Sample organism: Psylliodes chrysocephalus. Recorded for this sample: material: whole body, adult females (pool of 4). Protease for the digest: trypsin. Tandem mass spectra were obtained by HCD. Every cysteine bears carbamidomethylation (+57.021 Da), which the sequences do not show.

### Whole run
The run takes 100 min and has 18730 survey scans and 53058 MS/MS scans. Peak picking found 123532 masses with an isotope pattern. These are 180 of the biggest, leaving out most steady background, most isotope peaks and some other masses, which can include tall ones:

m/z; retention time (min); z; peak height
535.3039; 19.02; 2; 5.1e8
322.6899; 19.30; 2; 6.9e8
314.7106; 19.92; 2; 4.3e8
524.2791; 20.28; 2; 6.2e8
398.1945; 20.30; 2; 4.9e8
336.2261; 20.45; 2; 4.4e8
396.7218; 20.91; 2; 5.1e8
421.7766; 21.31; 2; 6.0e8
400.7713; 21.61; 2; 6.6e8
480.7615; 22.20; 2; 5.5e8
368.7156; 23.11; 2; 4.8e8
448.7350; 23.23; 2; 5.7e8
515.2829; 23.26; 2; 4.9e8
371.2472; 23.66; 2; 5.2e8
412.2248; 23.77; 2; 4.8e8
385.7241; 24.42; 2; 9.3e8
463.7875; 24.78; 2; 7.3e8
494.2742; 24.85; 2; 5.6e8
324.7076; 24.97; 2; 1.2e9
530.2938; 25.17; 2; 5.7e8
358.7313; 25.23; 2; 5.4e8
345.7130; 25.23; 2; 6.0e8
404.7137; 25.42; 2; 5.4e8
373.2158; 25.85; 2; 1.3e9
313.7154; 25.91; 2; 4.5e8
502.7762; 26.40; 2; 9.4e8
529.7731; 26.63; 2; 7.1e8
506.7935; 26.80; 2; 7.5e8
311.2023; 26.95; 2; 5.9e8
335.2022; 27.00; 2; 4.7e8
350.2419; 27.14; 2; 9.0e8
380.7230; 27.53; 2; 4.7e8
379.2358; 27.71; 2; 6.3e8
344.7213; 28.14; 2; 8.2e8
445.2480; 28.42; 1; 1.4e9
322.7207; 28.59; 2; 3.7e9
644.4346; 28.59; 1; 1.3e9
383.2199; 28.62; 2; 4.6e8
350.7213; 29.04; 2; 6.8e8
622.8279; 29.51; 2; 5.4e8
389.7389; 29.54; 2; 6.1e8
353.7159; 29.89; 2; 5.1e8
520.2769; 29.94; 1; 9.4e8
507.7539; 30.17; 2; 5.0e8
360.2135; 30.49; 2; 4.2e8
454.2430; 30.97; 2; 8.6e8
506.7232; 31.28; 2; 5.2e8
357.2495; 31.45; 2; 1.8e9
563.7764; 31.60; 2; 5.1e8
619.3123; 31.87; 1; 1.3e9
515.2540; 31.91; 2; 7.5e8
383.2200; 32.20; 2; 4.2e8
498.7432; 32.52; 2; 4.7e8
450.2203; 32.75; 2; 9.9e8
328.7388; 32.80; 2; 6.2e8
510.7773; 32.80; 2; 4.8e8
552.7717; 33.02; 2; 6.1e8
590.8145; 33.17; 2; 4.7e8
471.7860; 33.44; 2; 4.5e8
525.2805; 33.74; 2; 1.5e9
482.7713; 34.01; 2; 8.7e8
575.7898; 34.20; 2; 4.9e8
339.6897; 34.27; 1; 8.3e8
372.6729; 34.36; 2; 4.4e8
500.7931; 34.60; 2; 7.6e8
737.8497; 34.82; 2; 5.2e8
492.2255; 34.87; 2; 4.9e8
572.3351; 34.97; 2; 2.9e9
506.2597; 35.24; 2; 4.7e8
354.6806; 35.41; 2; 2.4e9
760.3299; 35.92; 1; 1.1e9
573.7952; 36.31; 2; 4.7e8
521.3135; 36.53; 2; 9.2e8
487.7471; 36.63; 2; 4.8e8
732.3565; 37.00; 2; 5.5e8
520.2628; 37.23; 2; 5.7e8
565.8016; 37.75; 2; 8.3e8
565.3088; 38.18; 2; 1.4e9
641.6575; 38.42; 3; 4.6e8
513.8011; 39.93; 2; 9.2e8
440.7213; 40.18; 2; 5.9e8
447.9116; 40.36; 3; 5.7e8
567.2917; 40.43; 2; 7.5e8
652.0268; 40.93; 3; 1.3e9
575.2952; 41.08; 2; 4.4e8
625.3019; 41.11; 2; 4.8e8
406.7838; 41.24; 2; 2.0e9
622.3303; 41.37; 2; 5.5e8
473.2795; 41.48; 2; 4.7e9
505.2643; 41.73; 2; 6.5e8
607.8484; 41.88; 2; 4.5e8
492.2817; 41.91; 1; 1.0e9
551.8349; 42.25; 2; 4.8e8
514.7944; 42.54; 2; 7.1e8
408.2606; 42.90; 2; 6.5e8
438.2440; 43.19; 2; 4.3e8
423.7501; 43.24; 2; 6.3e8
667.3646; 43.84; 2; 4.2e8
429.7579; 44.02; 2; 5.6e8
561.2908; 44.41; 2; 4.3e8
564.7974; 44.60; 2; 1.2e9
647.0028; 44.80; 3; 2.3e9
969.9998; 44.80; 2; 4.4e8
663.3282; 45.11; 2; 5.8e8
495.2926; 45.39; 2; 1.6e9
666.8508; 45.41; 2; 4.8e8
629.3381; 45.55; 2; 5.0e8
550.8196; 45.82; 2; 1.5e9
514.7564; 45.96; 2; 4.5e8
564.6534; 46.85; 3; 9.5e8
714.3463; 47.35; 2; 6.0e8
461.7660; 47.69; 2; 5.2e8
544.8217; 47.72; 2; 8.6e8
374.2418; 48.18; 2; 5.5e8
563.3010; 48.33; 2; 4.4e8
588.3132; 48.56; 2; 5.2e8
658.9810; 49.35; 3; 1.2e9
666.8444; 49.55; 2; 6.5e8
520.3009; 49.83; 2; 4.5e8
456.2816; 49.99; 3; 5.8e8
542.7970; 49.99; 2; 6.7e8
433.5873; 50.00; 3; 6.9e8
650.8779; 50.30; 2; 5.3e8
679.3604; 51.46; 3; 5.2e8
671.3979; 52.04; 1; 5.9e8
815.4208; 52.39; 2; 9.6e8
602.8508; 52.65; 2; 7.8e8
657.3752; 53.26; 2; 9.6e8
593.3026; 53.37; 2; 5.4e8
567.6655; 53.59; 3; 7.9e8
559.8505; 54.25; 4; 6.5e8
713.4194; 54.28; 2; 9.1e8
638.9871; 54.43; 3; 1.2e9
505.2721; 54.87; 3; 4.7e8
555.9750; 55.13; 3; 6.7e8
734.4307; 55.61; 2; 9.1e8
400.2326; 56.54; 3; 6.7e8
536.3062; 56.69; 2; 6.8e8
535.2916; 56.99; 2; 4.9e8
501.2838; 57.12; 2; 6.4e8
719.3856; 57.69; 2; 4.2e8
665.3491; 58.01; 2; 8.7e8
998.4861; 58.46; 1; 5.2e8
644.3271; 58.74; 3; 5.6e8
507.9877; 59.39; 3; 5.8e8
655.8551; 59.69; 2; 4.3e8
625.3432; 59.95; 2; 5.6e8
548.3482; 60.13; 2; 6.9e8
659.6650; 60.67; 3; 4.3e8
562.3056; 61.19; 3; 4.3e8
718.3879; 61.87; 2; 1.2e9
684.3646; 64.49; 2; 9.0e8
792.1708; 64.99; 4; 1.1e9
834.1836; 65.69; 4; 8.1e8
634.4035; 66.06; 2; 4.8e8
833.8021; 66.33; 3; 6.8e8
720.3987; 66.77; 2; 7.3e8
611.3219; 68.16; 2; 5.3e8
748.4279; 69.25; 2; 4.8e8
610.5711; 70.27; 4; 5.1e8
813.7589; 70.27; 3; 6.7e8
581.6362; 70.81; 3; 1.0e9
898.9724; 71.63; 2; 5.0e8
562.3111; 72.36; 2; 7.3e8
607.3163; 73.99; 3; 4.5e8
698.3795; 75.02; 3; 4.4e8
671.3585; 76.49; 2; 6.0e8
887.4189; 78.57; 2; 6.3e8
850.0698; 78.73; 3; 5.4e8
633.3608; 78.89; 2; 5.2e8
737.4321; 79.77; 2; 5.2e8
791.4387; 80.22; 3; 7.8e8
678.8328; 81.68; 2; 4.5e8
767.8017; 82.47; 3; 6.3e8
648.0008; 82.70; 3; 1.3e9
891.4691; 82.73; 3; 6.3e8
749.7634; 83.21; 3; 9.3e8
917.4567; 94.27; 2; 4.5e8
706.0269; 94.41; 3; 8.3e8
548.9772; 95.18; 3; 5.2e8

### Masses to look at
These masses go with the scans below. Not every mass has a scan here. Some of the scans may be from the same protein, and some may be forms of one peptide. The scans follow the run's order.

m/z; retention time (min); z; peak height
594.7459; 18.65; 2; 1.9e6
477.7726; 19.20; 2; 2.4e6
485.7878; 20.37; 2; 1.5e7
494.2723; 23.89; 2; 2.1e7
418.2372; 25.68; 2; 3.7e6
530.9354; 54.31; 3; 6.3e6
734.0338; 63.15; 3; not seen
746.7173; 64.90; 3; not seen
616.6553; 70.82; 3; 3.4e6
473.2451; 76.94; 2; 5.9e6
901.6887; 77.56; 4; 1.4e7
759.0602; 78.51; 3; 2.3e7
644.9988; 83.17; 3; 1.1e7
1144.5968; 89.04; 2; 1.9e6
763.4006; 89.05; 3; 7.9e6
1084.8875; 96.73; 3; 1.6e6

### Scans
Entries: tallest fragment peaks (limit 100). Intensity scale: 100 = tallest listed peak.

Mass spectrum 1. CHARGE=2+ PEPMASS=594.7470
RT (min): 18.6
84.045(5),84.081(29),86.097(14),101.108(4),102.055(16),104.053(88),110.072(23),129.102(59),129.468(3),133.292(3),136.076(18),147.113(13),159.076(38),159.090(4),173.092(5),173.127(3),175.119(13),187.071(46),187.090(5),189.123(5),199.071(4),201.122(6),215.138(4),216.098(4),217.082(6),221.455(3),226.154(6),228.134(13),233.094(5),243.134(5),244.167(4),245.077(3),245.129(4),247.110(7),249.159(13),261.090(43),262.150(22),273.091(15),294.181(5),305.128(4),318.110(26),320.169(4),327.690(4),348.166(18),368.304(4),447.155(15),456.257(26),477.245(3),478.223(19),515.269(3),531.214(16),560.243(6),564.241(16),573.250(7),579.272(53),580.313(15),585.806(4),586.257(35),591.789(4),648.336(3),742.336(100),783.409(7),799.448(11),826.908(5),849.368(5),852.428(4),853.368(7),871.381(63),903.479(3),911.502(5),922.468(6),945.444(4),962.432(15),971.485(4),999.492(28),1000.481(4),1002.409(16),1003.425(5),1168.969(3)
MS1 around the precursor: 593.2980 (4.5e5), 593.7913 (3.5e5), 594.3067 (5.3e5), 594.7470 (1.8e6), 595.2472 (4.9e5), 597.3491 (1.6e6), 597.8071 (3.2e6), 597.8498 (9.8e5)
Suggested sequence: DAMEYTSESR
Match probability: 99%
Lower-ranked matches: none
Source protein: Clathrin heavy chain (PSYICH_LOCUS11920, A0A9P0GDL2)
Annotation:
84.045  immonium E-H2O
102.055  immonium E
104.053  immonium M
136.076  immonium Y
159.076  a2
175.119  y1
187.071  b2
199.071  int SE-H2O
217.082  int SE
233.094  int ME-CO
245.129  y2-NH3
261.090  int ME
262.150  y2
318.110  b3
447.155  b4
478.223  y4
579.272  y5
742.336  y6
853.368  y7-H2O
871.381  y7
1002.409  y8

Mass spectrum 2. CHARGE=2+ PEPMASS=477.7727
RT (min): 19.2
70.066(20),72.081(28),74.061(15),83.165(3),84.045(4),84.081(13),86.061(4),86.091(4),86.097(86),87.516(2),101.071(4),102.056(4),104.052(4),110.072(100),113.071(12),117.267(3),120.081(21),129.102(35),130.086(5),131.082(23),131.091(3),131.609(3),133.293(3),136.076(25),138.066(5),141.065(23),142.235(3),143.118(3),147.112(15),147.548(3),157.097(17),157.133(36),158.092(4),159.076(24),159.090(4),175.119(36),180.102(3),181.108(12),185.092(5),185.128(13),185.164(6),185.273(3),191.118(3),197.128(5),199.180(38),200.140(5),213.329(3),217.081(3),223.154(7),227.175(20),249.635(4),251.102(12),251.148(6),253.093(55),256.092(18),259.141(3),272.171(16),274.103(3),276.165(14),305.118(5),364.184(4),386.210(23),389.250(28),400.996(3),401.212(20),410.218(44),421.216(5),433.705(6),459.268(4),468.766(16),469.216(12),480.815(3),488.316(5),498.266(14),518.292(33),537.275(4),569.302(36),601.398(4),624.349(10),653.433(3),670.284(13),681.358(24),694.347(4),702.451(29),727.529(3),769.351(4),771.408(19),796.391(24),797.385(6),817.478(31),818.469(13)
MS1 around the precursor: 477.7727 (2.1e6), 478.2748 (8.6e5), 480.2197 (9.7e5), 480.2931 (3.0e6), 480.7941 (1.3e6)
Suggested sequence: HDTLVLTR
Match probability: 99%
Lower-ranked matches: none
Source protein: Large ribosomal subunit protein uL4m (PSYICH_LOCUS12692, A0A9P0D680)
Annotation:
72.081  immonium V
74.061  immonium T
86.097  immonium L/I
110.072  immonium H
158.092  y1-NH3
175.119  y1
253.093  b2
259.141  y2-NH3
276.165  y2
389.250  y3
468.766  parent-H2O^2+
488.316  y4
601.398  y5
702.451  y6
817.478  y7

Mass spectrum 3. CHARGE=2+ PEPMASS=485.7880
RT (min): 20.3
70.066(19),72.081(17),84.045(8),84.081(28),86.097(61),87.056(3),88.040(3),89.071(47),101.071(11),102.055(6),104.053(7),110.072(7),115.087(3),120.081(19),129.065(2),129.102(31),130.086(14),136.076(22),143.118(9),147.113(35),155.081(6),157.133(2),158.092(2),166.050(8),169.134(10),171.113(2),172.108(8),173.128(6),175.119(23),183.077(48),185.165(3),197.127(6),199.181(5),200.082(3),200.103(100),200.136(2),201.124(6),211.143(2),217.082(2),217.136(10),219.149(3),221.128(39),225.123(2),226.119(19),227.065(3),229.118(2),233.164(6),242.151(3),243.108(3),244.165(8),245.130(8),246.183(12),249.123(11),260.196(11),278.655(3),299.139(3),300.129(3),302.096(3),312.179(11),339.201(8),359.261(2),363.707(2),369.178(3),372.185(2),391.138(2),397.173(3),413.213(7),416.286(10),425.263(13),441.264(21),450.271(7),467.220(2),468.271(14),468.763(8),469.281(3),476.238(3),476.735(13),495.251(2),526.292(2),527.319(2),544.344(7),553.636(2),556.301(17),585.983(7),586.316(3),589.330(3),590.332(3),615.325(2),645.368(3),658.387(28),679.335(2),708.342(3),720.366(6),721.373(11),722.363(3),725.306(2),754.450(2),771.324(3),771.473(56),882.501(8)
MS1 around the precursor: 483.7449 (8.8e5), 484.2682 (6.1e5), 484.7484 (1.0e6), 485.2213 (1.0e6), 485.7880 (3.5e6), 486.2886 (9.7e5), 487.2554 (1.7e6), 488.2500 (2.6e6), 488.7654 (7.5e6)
Suggested sequence: AQLNQGLVK
Match probability: 99%
Lower-ranked matches: none
Source protein: Clathrin heavy chain (PSYICH_LOCUS11920, A0A9P0GDL2)
Annotation:
72.081  immonium V
84.045  immonium Q-NH3
84.081  immonium K-NH3
86.097  immonium L/I
87.056  immonium N
101.071  immonium Q
129.102  y1-H2O
130.086  y1-NH3
147.113  y1
172.108  a2
183.077  b2-NH3
200.103  b2
200.136  y4-NH3^2+
246.183  y2
300.129  int NQG
359.261  y3
413.213  int LNQG
416.286  y4
450.271  y8^2+
527.319  y5-NH3
544.344  y5
658.387  y6
754.450  y7-NH3
771.473  y7
882.501  y8-NH3

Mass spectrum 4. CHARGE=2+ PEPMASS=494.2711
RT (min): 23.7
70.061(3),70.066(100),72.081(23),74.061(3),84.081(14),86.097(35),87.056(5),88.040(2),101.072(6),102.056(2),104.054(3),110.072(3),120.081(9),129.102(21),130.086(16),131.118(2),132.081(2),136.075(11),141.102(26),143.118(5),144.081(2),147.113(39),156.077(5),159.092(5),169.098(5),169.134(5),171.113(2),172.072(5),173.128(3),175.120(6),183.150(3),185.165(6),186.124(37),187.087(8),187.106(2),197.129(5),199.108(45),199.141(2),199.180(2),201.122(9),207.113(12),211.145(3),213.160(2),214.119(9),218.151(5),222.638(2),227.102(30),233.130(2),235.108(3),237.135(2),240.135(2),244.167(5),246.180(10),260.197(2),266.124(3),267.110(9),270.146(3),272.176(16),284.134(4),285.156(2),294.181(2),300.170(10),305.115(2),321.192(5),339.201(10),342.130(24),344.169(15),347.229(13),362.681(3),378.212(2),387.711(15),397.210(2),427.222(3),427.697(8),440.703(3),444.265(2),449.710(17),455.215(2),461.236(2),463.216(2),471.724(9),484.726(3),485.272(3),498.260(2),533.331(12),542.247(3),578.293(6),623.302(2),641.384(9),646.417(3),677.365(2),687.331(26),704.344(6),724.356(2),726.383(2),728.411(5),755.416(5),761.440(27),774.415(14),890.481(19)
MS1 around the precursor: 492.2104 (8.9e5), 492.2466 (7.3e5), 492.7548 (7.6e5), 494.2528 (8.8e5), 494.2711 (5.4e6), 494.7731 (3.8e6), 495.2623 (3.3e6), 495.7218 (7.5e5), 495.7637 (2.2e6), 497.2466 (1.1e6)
Suggested sequence: PEDISVTVK
Match probability: 99%
Lower-ranked matches: none
Source protein: Clathrin heavy chain (PSYICH_LOCUS11920, A0A9P0GDL2)
Annotation:
70.066  immonium P
72.081  immonium V
74.061  immonium T
84.081  immonium K-NH3
86.097  immonium L/I
88.040  immonium D
102.056  immonium E
129.102  y1-H2O
130.086  y1-NH3
147.113  y1
169.098  int SV-H2O
173.128  int IS-CO
187.106  int SV
199.108  a2
201.122  int IS
227.102  b2
246.180  y2
342.130  b3
347.229  y3
427.222  a4
455.215  b4
485.272  parent-H2O^2+
533.331  y5
542.247  b5
623.302  b6-H2O
646.417  y6
724.356  b7-H2O
761.440  y7
890.481  y8

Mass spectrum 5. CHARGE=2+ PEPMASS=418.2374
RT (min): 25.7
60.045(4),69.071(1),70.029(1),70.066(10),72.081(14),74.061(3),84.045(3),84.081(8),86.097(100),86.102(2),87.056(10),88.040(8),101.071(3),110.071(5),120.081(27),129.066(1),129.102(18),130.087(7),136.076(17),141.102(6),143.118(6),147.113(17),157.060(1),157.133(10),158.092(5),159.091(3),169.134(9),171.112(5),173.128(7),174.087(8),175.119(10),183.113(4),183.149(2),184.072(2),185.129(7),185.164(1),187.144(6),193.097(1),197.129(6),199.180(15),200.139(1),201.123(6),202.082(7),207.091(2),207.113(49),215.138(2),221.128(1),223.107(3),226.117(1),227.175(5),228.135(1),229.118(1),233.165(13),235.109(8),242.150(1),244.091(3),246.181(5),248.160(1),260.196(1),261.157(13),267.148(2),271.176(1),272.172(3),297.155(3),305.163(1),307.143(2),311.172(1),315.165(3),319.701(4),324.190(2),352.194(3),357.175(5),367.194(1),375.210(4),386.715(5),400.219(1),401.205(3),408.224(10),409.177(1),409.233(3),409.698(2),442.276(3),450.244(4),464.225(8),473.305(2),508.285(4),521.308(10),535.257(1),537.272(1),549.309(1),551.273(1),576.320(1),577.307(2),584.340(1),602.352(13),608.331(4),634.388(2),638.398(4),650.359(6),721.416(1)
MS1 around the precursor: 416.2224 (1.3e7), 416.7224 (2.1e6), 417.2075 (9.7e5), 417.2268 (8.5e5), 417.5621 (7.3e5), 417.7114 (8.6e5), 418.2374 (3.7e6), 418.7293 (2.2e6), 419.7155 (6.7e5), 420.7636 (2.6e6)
Suggested sequence: NSLIFNK
Match probability: 99%
Lower-ranked matches: none
Source protein: N-sulfoglucosamine sulfohydrolase (PSYICH_LOCUS7952, A0A9P0CWP3)
Annotation:
60.045  immonium S
84.081  immonium K-NH3
86.097  immonium L/I
87.056  a1
120.081  immonium F
129.102  y1-H2O
130.087  y1-NH3
147.113  y1
174.087  a2
184.072  b2-H2O
202.082  b2
261.157  y2
297.155  b3-H2O
315.165  b3
408.224  y3
409.233  parent-H2O^2+
521.308  y4
634.388  y5
721.416  y6

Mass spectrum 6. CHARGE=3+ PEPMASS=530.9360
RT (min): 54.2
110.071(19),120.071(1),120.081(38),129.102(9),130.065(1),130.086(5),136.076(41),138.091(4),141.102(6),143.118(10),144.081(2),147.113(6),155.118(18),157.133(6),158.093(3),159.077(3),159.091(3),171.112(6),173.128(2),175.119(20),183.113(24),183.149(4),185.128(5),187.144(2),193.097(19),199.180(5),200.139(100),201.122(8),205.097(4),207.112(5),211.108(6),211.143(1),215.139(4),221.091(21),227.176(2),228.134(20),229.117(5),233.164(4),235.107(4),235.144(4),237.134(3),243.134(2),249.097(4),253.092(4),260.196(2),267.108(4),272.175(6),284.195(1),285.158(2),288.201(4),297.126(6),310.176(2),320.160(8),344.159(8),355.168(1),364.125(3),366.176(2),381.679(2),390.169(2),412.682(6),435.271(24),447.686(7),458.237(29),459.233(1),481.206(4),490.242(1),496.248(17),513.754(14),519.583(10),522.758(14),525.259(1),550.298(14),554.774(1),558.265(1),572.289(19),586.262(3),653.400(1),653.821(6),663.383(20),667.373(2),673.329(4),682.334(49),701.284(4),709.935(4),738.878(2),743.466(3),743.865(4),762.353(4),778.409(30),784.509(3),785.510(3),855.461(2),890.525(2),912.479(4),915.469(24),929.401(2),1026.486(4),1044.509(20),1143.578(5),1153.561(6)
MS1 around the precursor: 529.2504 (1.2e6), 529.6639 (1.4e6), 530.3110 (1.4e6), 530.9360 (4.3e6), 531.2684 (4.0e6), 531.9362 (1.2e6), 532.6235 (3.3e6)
Suggested sequence: NLGYVEHDLDFLR
Match probability: 99%
Lower-ranked matches: none
Source protein: Prefoldin subunit 3 (PSYICH_LOCUS14554, A0A9P0D579)
Annotation:
110.071  immonium H
120.081  immonium F
136.076  immonium Y
143.118  int LG-CO
158.093  y1-NH3
171.112  int LG
175.119  y1
193.097  int GY-CO
200.139  a2
201.122  int VE-CO
211.108  b2-NH3
221.091  int GY
228.134  b2
229.117  int VE
249.097  int EH-H2O
253.092  int HD
267.108  int EH
285.158  b3
288.201  y2
320.160  int GYV
366.176  int VEH
435.271  y3
458.237  y7^2+
481.206  int VEHD
513.754  y8-H2O^2+
522.758  y8^2+
525.259  parent-NH3^3+
550.298  y4
572.289  y9^2+
653.821  y10^2+
663.383  y5
673.329  y11-H2O^2+
682.334  y11^2+
738.878  y12^2+
778.409  y6
915.469  y7
1044.509  y8
1143.578  y9

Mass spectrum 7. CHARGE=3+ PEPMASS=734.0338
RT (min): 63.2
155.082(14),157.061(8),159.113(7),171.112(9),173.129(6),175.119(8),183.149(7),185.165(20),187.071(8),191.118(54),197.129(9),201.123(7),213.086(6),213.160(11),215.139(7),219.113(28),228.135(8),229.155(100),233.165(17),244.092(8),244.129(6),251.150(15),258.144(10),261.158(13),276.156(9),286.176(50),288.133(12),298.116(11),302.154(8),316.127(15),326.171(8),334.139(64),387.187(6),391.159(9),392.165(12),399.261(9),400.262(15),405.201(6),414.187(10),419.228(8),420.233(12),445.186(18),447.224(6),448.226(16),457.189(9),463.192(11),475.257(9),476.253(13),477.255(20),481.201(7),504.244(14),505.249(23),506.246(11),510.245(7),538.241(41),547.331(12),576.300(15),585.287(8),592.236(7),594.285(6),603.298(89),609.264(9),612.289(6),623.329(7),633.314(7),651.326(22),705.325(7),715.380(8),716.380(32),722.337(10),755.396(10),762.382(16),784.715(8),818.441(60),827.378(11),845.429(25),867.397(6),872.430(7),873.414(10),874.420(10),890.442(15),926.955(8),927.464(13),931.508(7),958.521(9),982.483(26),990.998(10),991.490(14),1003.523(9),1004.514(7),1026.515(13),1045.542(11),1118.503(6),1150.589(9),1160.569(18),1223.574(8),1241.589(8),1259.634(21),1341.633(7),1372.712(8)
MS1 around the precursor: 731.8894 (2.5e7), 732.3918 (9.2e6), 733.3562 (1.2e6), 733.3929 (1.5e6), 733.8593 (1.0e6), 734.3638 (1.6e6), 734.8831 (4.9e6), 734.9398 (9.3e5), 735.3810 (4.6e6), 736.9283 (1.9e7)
Suggested sequence: FAQDDLHIVDSLELPTEEK at M+1
Match probability: 99%
Lower-ranked matches: none
Source protein: Large ribosomal subunit protein uL4m (PSYICH_LOCUS12692, A0A9P0D680)
Annotation:
191.118  a2
219.113  b2
258.144  y2-H2O
276.156  y2
302.154  y5^2+
387.187  y3-H2O
405.201  y3
414.187  b7^2+
481.201  int DDLH
506.246  y4
585.287  y5-H2O
603.298  y5
612.289  b11-H2O^2+
716.380  y6
755.396  y13^2+
827.378  b7
845.429  y7
926.955  y16^2+
927.464  y16^2+ isotope
958.521  y8
982.483  y17-NH3^2+
990.998  y17^2+
1026.515  y18^2+
1045.542  y9
1160.569  y10
1223.574  b11-H2O
1241.589  b11
1259.634  y11
1372.712  y12

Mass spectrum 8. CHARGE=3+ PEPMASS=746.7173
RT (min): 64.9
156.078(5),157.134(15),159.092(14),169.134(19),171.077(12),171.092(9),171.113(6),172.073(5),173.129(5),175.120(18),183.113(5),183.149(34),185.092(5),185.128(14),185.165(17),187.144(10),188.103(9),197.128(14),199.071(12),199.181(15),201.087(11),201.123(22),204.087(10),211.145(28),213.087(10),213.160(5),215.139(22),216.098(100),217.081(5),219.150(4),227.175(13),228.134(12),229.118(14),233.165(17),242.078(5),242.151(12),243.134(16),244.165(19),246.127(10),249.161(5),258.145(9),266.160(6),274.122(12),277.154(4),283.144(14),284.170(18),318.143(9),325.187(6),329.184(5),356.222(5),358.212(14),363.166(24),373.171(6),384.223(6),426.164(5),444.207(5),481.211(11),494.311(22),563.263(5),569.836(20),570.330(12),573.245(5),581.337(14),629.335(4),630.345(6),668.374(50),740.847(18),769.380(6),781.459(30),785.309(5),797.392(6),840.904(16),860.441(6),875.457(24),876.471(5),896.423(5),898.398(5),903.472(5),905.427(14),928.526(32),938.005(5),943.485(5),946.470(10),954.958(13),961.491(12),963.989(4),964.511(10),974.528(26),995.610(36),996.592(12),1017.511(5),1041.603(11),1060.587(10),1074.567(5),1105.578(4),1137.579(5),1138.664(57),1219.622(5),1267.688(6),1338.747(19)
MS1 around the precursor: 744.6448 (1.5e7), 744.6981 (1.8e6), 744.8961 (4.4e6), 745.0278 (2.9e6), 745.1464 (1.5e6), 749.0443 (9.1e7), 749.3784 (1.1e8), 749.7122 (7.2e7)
Suggested sequence: TNFYDSGIAEPLFISSPIHK at M+2
Match probability: 99%
Lower-ranked matches: none
Source protein: N-sulfoglucosamine sulfohydrolase (PSYICH_LOCUS7952, A0A9P0CWP3)
Annotation:
188.103  a2
199.071  b2-NH3
216.098  b2
242.151  int GIA
258.145  int SGI
266.160  y2-H2O
284.170  y2
329.184  int SGIA
358.212  int PLF
363.166  b3
373.171  int DSGI
426.164  int FYD
494.311  y4
569.836  y10^2+
581.337  y5
668.374  y6
781.459  y7
785.309  b7
898.398  b8
928.526  y8
1041.603  y9
1138.664  y10
1267.688  y11
1338.747  y12

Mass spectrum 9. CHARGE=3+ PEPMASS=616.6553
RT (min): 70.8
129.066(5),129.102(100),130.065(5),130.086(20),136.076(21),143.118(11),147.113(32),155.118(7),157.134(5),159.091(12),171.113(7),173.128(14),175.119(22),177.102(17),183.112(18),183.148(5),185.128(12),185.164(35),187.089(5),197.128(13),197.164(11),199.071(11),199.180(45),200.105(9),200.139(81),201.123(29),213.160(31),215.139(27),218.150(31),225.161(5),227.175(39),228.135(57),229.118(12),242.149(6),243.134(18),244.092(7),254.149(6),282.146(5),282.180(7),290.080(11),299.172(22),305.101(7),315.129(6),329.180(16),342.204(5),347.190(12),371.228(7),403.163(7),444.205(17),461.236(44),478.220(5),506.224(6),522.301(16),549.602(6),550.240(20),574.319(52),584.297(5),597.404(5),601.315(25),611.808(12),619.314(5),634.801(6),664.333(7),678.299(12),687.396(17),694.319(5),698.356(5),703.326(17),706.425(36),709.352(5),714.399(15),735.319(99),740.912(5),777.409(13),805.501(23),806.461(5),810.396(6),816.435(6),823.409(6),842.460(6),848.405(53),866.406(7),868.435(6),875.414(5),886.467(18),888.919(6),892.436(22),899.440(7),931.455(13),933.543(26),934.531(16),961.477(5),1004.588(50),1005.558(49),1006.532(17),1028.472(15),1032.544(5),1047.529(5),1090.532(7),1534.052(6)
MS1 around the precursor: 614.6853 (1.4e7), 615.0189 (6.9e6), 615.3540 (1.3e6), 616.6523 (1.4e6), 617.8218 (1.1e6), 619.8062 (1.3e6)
Suggested sequence: VLVTALCEILGQCNTR at M+1
Match probability: 99%
Lower-ranked matches: none
Source protein: Ubiquitin carboxyl-terminal hydrolase MINDY (PSYICH_LOCUS14939, A0A9P0DB88)
Annotation:
175.119  y1
185.164  a2
213.160  b2
550.240  y4
678.299  y5
735.319  y6
848.405  y7
886.467  b8
1090.532  y9

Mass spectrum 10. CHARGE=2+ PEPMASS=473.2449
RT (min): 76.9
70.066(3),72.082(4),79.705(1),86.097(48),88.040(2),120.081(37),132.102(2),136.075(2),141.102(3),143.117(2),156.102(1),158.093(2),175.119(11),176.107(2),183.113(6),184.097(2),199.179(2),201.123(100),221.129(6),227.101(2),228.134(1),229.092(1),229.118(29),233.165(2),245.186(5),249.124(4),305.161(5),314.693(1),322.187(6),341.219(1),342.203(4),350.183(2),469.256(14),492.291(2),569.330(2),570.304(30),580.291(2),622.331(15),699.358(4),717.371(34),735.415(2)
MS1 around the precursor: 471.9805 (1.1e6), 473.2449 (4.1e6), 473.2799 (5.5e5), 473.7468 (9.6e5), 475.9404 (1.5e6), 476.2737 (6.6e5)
Suggested sequence: DLFTFFR
Match probability: 99%
Lower-ranked matches: none
Source protein: Dol-P-Glc:Glc(2)Man(9)GlcNAc(2)-PP-Dol alpha-1,2-glucosyltransferase (PSYICH_LOCUS4252, A0A9P0G7Z6)
Annotation:
86.097  immonium L/I
88.040  a1
120.081  immonium F
158.093  y1-NH3
175.119  y1
201.123  a2
221.129  int FT-CO
229.118  b2
249.124  int FT
305.161  y2-NH3
322.187  y2
350.183  y5-H2O^2+
469.256  y3
570.304  y4
699.358  y5-H2O
717.371  y5

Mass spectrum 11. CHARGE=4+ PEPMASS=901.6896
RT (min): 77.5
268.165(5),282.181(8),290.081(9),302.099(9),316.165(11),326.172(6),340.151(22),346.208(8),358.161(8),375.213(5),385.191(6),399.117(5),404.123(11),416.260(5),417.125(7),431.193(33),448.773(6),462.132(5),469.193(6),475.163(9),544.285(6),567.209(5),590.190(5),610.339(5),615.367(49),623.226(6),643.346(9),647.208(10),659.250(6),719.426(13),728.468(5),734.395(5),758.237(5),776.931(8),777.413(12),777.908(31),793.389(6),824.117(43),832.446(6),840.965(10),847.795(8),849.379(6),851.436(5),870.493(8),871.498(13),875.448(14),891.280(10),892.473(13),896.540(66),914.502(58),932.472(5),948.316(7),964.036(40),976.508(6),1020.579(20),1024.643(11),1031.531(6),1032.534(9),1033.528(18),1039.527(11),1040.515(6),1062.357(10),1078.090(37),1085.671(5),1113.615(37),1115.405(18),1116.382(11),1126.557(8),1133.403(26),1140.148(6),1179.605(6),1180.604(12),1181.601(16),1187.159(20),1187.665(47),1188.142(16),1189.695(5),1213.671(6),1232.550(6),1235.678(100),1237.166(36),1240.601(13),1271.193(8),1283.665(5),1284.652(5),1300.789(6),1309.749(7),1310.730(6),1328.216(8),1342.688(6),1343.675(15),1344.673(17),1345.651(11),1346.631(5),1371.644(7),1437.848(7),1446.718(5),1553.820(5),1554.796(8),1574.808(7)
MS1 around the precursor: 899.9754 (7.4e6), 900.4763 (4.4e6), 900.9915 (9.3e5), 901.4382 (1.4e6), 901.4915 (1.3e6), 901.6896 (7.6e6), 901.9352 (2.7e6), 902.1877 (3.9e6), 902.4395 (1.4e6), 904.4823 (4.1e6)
Suggested sequence: ELDEGDCENAPFADLVFQDHIYKPAIPLMVR at M+1
Match probability: 99%
Lower-ranked matches: none
Source protein: Uncharacterized protein (PSYICH_LOCUS9320, A0A9P0CUV9)
Annotation:
282.181  int PAI
290.081  int CE
302.099  int DEG
316.165  int APF
340.151  b3-H2O
358.161  b3
404.123  int CEN
417.125  int DEGD
431.193  int PFAD
448.773  y8^2+
462.132  int EGDC
469.193  b4-H2O
475.163  int CENA
615.367  y5
643.346  int PFADLV
659.250  b6
719.426  y12^2+
776.931  y13^2+
824.117  y21^3+
832.446  y14-NH3^2+
840.965  y14^2+
847.795  y22^3+
896.540  y8
914.502  y15^2+
948.316  b8
964.036  y16^2+
1020.579  y17^2+
1024.643  y9
1039.527  y27^3+
1062.357  b9
1078.090  y18^2+
1113.615  y19^2+
1115.405  b10-H2O
1116.382  b10-NH3
1133.403  b10
1187.159  y20^2+
1187.665  y20^2+ isotope
1235.678  y21^2+
1271.193  y22^2+
1300.789  y11
1328.216  y23^2+
1437.848  y12

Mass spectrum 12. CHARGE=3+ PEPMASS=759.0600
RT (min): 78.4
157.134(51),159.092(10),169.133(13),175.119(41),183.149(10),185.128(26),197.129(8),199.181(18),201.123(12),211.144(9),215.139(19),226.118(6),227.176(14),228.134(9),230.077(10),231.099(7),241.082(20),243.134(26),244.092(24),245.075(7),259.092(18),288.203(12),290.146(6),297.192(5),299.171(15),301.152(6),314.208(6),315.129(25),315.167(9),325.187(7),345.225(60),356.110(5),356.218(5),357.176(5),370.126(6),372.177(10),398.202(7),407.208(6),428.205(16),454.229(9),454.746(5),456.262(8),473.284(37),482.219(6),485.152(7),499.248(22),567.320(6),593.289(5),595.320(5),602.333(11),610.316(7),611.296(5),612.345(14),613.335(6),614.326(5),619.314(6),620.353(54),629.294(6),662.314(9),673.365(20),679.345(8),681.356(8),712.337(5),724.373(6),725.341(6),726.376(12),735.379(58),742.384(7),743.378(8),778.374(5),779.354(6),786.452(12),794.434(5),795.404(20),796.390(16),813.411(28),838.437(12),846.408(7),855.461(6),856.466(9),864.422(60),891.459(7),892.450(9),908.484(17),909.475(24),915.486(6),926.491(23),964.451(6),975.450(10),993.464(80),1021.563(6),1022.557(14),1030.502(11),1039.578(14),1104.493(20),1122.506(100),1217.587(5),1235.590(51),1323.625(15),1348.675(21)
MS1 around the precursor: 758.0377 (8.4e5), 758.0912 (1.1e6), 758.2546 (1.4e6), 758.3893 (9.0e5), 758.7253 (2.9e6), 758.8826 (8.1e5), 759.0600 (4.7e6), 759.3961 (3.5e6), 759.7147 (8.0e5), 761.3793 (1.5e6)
Suggested sequence: AINEALNSLLIEEEDFQGLR at M+1
Match probability: 99%
Lower-ranked matches: none
Source protein: Clathrin heavy chain (PSYICH_LOCUS11920, A0A9P0GDL2)
Annotation:
157.134  a2
175.119  y1
185.128  b2
199.181  int LL-CO
201.123  int SL
215.139  int IE-CO
227.176  int LL
228.134  int IN
231.099  int EE-CO
241.082  int EE-H2O
243.134  int IE
244.092  int NE
245.075  int ED
259.092  int EE
288.203  y2
299.171  b3
314.208  int SLL
315.129  int NEA
315.167  int LNS
345.225  y3
356.218  int LIE
357.176  int INE
372.177  int IEE
456.262  y4-NH3
473.284  y4
499.248  b5
620.353  y5
726.376  b7
735.379  y6
795.404  b8-H2O
796.390  b8-NH3
813.411  b8
846.408  y7-H2O
864.422  y7
908.484  b9-H2O
909.475  b9-NH3
926.491  b9
975.450  y8-H2O
993.464  y8
1021.563  b10-H2O
1022.557  b10-NH3
1039.578  b10
1104.493  y9-H2O
1122.506  y9
1217.587  y10-H2O
1235.590  y10
1348.675  y11

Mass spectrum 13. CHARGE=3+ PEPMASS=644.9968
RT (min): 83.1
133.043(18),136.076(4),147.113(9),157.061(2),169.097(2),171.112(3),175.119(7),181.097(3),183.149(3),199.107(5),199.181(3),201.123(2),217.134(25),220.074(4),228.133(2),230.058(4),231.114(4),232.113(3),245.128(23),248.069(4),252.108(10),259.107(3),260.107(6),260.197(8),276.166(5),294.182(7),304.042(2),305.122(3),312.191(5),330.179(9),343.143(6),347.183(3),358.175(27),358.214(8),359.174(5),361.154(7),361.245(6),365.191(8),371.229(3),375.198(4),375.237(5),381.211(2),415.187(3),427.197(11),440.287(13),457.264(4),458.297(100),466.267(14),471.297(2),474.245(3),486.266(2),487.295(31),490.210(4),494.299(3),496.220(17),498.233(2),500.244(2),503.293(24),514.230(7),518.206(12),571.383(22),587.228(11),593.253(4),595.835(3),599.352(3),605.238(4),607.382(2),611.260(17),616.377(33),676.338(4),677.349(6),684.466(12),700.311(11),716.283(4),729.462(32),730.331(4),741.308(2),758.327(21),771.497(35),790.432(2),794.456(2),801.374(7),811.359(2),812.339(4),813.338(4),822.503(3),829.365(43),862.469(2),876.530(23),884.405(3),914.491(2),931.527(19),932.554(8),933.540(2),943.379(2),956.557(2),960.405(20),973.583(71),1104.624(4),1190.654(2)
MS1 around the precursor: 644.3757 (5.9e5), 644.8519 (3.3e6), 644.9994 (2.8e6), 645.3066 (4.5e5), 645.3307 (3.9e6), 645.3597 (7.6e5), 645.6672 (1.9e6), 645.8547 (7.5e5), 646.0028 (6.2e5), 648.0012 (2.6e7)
Suggested sequence: HNIMDFAMPFLIQVTR
Match probability: 99%
Lower-ranked matches: none
Source protein: Clathrin heavy chain (PSYICH_LOCUS11920, A0A9P0GDL2)
Annotation:
175.119  y1
252.108  b2
276.166  y2
347.183  b3-H2O
358.214  int PFL
359.174  int NIM
365.191  b3
375.237  y3
415.187  b7^2+
471.297  int PFLI
486.266  y4-NH3
487.295  y8^2+
503.293  y4
593.253  b5-H2O
599.352  y5-NH3
611.260  b5
616.377  y5
729.462  y6
730.331  a6
741.308  b6-NH3
758.327  b6
801.374  a7
811.359  b7-H2O
812.339  b7-NH3
813.338  b7-NH3 isotope
829.365  b7
876.530  y7
943.379  b8-NH3
956.557  y8-NH3
960.405  b8
973.583  y8
1104.624  y9

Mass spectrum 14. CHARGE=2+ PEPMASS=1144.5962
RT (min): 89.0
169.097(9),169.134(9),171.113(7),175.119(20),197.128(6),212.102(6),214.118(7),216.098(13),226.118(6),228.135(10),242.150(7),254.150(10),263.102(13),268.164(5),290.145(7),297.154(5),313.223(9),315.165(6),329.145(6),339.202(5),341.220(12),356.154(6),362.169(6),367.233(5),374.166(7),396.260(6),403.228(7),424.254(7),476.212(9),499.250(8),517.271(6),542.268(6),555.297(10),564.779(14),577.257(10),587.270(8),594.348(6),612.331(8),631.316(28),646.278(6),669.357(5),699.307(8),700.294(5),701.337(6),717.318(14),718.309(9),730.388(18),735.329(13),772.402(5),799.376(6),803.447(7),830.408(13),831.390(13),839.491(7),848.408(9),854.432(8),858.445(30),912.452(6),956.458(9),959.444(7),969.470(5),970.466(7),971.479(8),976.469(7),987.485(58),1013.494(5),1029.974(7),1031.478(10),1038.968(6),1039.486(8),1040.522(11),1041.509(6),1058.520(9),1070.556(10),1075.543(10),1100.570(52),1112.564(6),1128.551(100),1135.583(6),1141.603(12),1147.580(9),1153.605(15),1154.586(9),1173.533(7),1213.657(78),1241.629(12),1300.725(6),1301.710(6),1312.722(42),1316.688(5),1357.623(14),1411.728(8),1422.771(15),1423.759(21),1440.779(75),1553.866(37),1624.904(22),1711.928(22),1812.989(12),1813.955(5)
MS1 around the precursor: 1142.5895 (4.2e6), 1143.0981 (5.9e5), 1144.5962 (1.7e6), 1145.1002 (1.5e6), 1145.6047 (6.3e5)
Suggested sequence: FDVNTSAIQVLIEQVNNLDR
Match probability: 99%
Lower-ranked matches: none
Source protein: Clathrin heavy chain (PSYICH_LOCUS11920, A0A9P0GDL2)
Annotation:
175.119  y1
214.118  int VN
216.098  int NT
228.135  int QV
242.150  int IQ
263.102  b2
290.145  y2
297.154  int VNT-H2O
315.165  int VNT
329.145  int DVN
341.220  int IQV
362.169  b3
374.166  int NTSA
403.228  y3
476.212  b4
517.271  y4
577.257  b5
631.316  y5
646.278  b6-H2O
717.318  b7-H2O
718.309  b7-NH3
730.388  y6
735.329  b7
830.408  b8-H2O
831.390  b8-NH3
848.408  b8
858.445  y7
959.444  b9-NH3
969.470  y8-H2O
970.466  y8-NH3
976.469  b9
987.485  y8
1058.520  b10-NH3
1075.543  b10
1100.570  y9
1135.583  parent-H2O^2+
1213.657  y10
1301.710  b12
1312.722  y11
1422.771  y12-H2O
1423.759  y12-NH3
1440.779  y12
1553.866  y13
1624.904  y14
1711.928  y15
1812.989  y16

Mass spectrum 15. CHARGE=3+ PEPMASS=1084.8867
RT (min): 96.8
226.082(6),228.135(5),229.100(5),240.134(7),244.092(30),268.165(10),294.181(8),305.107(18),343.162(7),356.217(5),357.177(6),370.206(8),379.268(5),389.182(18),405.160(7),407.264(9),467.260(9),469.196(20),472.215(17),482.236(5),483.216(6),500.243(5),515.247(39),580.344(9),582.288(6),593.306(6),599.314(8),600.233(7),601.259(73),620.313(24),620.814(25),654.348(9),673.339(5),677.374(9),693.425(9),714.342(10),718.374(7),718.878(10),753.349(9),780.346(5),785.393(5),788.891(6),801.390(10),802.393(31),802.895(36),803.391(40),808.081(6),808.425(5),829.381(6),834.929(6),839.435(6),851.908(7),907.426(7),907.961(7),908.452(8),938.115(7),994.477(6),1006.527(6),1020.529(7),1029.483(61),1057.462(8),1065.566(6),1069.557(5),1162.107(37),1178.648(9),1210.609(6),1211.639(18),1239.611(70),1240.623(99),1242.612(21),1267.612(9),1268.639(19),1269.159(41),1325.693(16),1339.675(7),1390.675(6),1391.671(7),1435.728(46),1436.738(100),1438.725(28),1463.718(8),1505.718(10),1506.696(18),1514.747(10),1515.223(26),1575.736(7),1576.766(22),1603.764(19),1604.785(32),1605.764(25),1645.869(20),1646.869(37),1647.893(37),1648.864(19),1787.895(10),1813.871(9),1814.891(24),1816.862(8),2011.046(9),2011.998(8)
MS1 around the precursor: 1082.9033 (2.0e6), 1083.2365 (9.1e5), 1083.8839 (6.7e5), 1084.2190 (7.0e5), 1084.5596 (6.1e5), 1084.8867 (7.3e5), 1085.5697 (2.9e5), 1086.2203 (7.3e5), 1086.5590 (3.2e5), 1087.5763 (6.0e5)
Suggested sequence: not identified

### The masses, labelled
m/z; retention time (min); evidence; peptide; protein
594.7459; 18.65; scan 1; DAMEYTSESR; Clathrin heavy chain (A0A9P0GDL2)
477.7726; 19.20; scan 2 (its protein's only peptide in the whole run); HDTLVLTR; Large ribosomal subunit protein uL4m (A0A9P0D680) (rests on one peptide)
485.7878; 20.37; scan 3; AQLNQGLVK; Clathrin heavy chain (A0A9P0GDL2)
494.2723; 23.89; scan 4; PEDISVTVK; Clathrin heavy chain (A0A9P0GDL2)
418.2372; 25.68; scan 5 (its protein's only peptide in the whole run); NSLIFNK; N-sulfoglucosamine sulfohydrolase (A0A9P0CWP3) (rests on one peptide)
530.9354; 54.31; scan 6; NLGYVEHDLDFLR; Prefoldin subunit 3 (A0A9P0D579)
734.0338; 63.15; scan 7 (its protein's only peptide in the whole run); FAQDDLHIVDSLELPTEEK at M+1; Large ribosomal subunit protein uL4m (A0A9P0D680) (rests on one peptide)
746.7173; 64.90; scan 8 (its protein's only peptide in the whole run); TNFYDSGIAEPLFISSPIHK at M+2; N-sulfoglucosamine sulfohydrolase (A0A9P0CWP3) (rests on one peptide)
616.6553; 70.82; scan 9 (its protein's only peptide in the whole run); VLVTALCEILGQCNTR at M+1; Ubiquitin carboxyl-terminal hydrolase MINDY (A0A9P0DB88) (rests on one peptide)
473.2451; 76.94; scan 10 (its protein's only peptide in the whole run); DLFTFFR; Dol-P-Glc:Glc(2)Man(9)GlcNAc(2)-PP-Dol alpha-1,2-glucosyltransferase (A0A9P0G7Z6) (rests on one peptide)
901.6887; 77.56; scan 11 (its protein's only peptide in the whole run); ELDEGDCENAPFADLVFQDHIYKPAIPLMVR at M+1; Uncharacterized protein (A0A9P0CUV9) (rests on one peptide)
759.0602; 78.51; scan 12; AINEALNSLLIEEEDFQGLR at M+1; Clathrin heavy chain (A0A9P0GDL2)
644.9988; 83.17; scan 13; HNIMDFAMPFLIQVTR; Clathrin heavy chain (A0A9P0GDL2)
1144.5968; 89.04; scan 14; FDVNTSAIQVLIEQVNNLDR; Clathrin heavy chain (A0A9P0GDL2)
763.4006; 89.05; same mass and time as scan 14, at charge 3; FDVNTSAIQVLIEQVNNLDR; Clathrin heavy chain (A0A9P0GDL2)
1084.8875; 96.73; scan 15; unlabelled; -

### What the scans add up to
- Scans 1, 3, 4, 12, 13 and 14: 6 peptides of Clathrin heavy chain (PSYICH_LOCUS11920, A0A9P0GDL2). These scans cover residues 992-1000, 1082-1101, 1121-1129, 1469-1488, 1543-1552 and 1596-1611 of its 1684 residues.
- Scans 2 and 7: 2 peptides of Large ribosomal subunit protein uL4m (PSYICH_LOCUS12692, A0A9P0D680). These scans cover residues 170-188 and 243-250 of its 281 residues.
- Scans 5 and 8: 2 peptides of N-sulfoglucosamine sulfohydrolase (PSYICH_LOCUS7952, A0A9P0CWP3). These scans cover residues 57-63 and 282-301 of its 511 residues.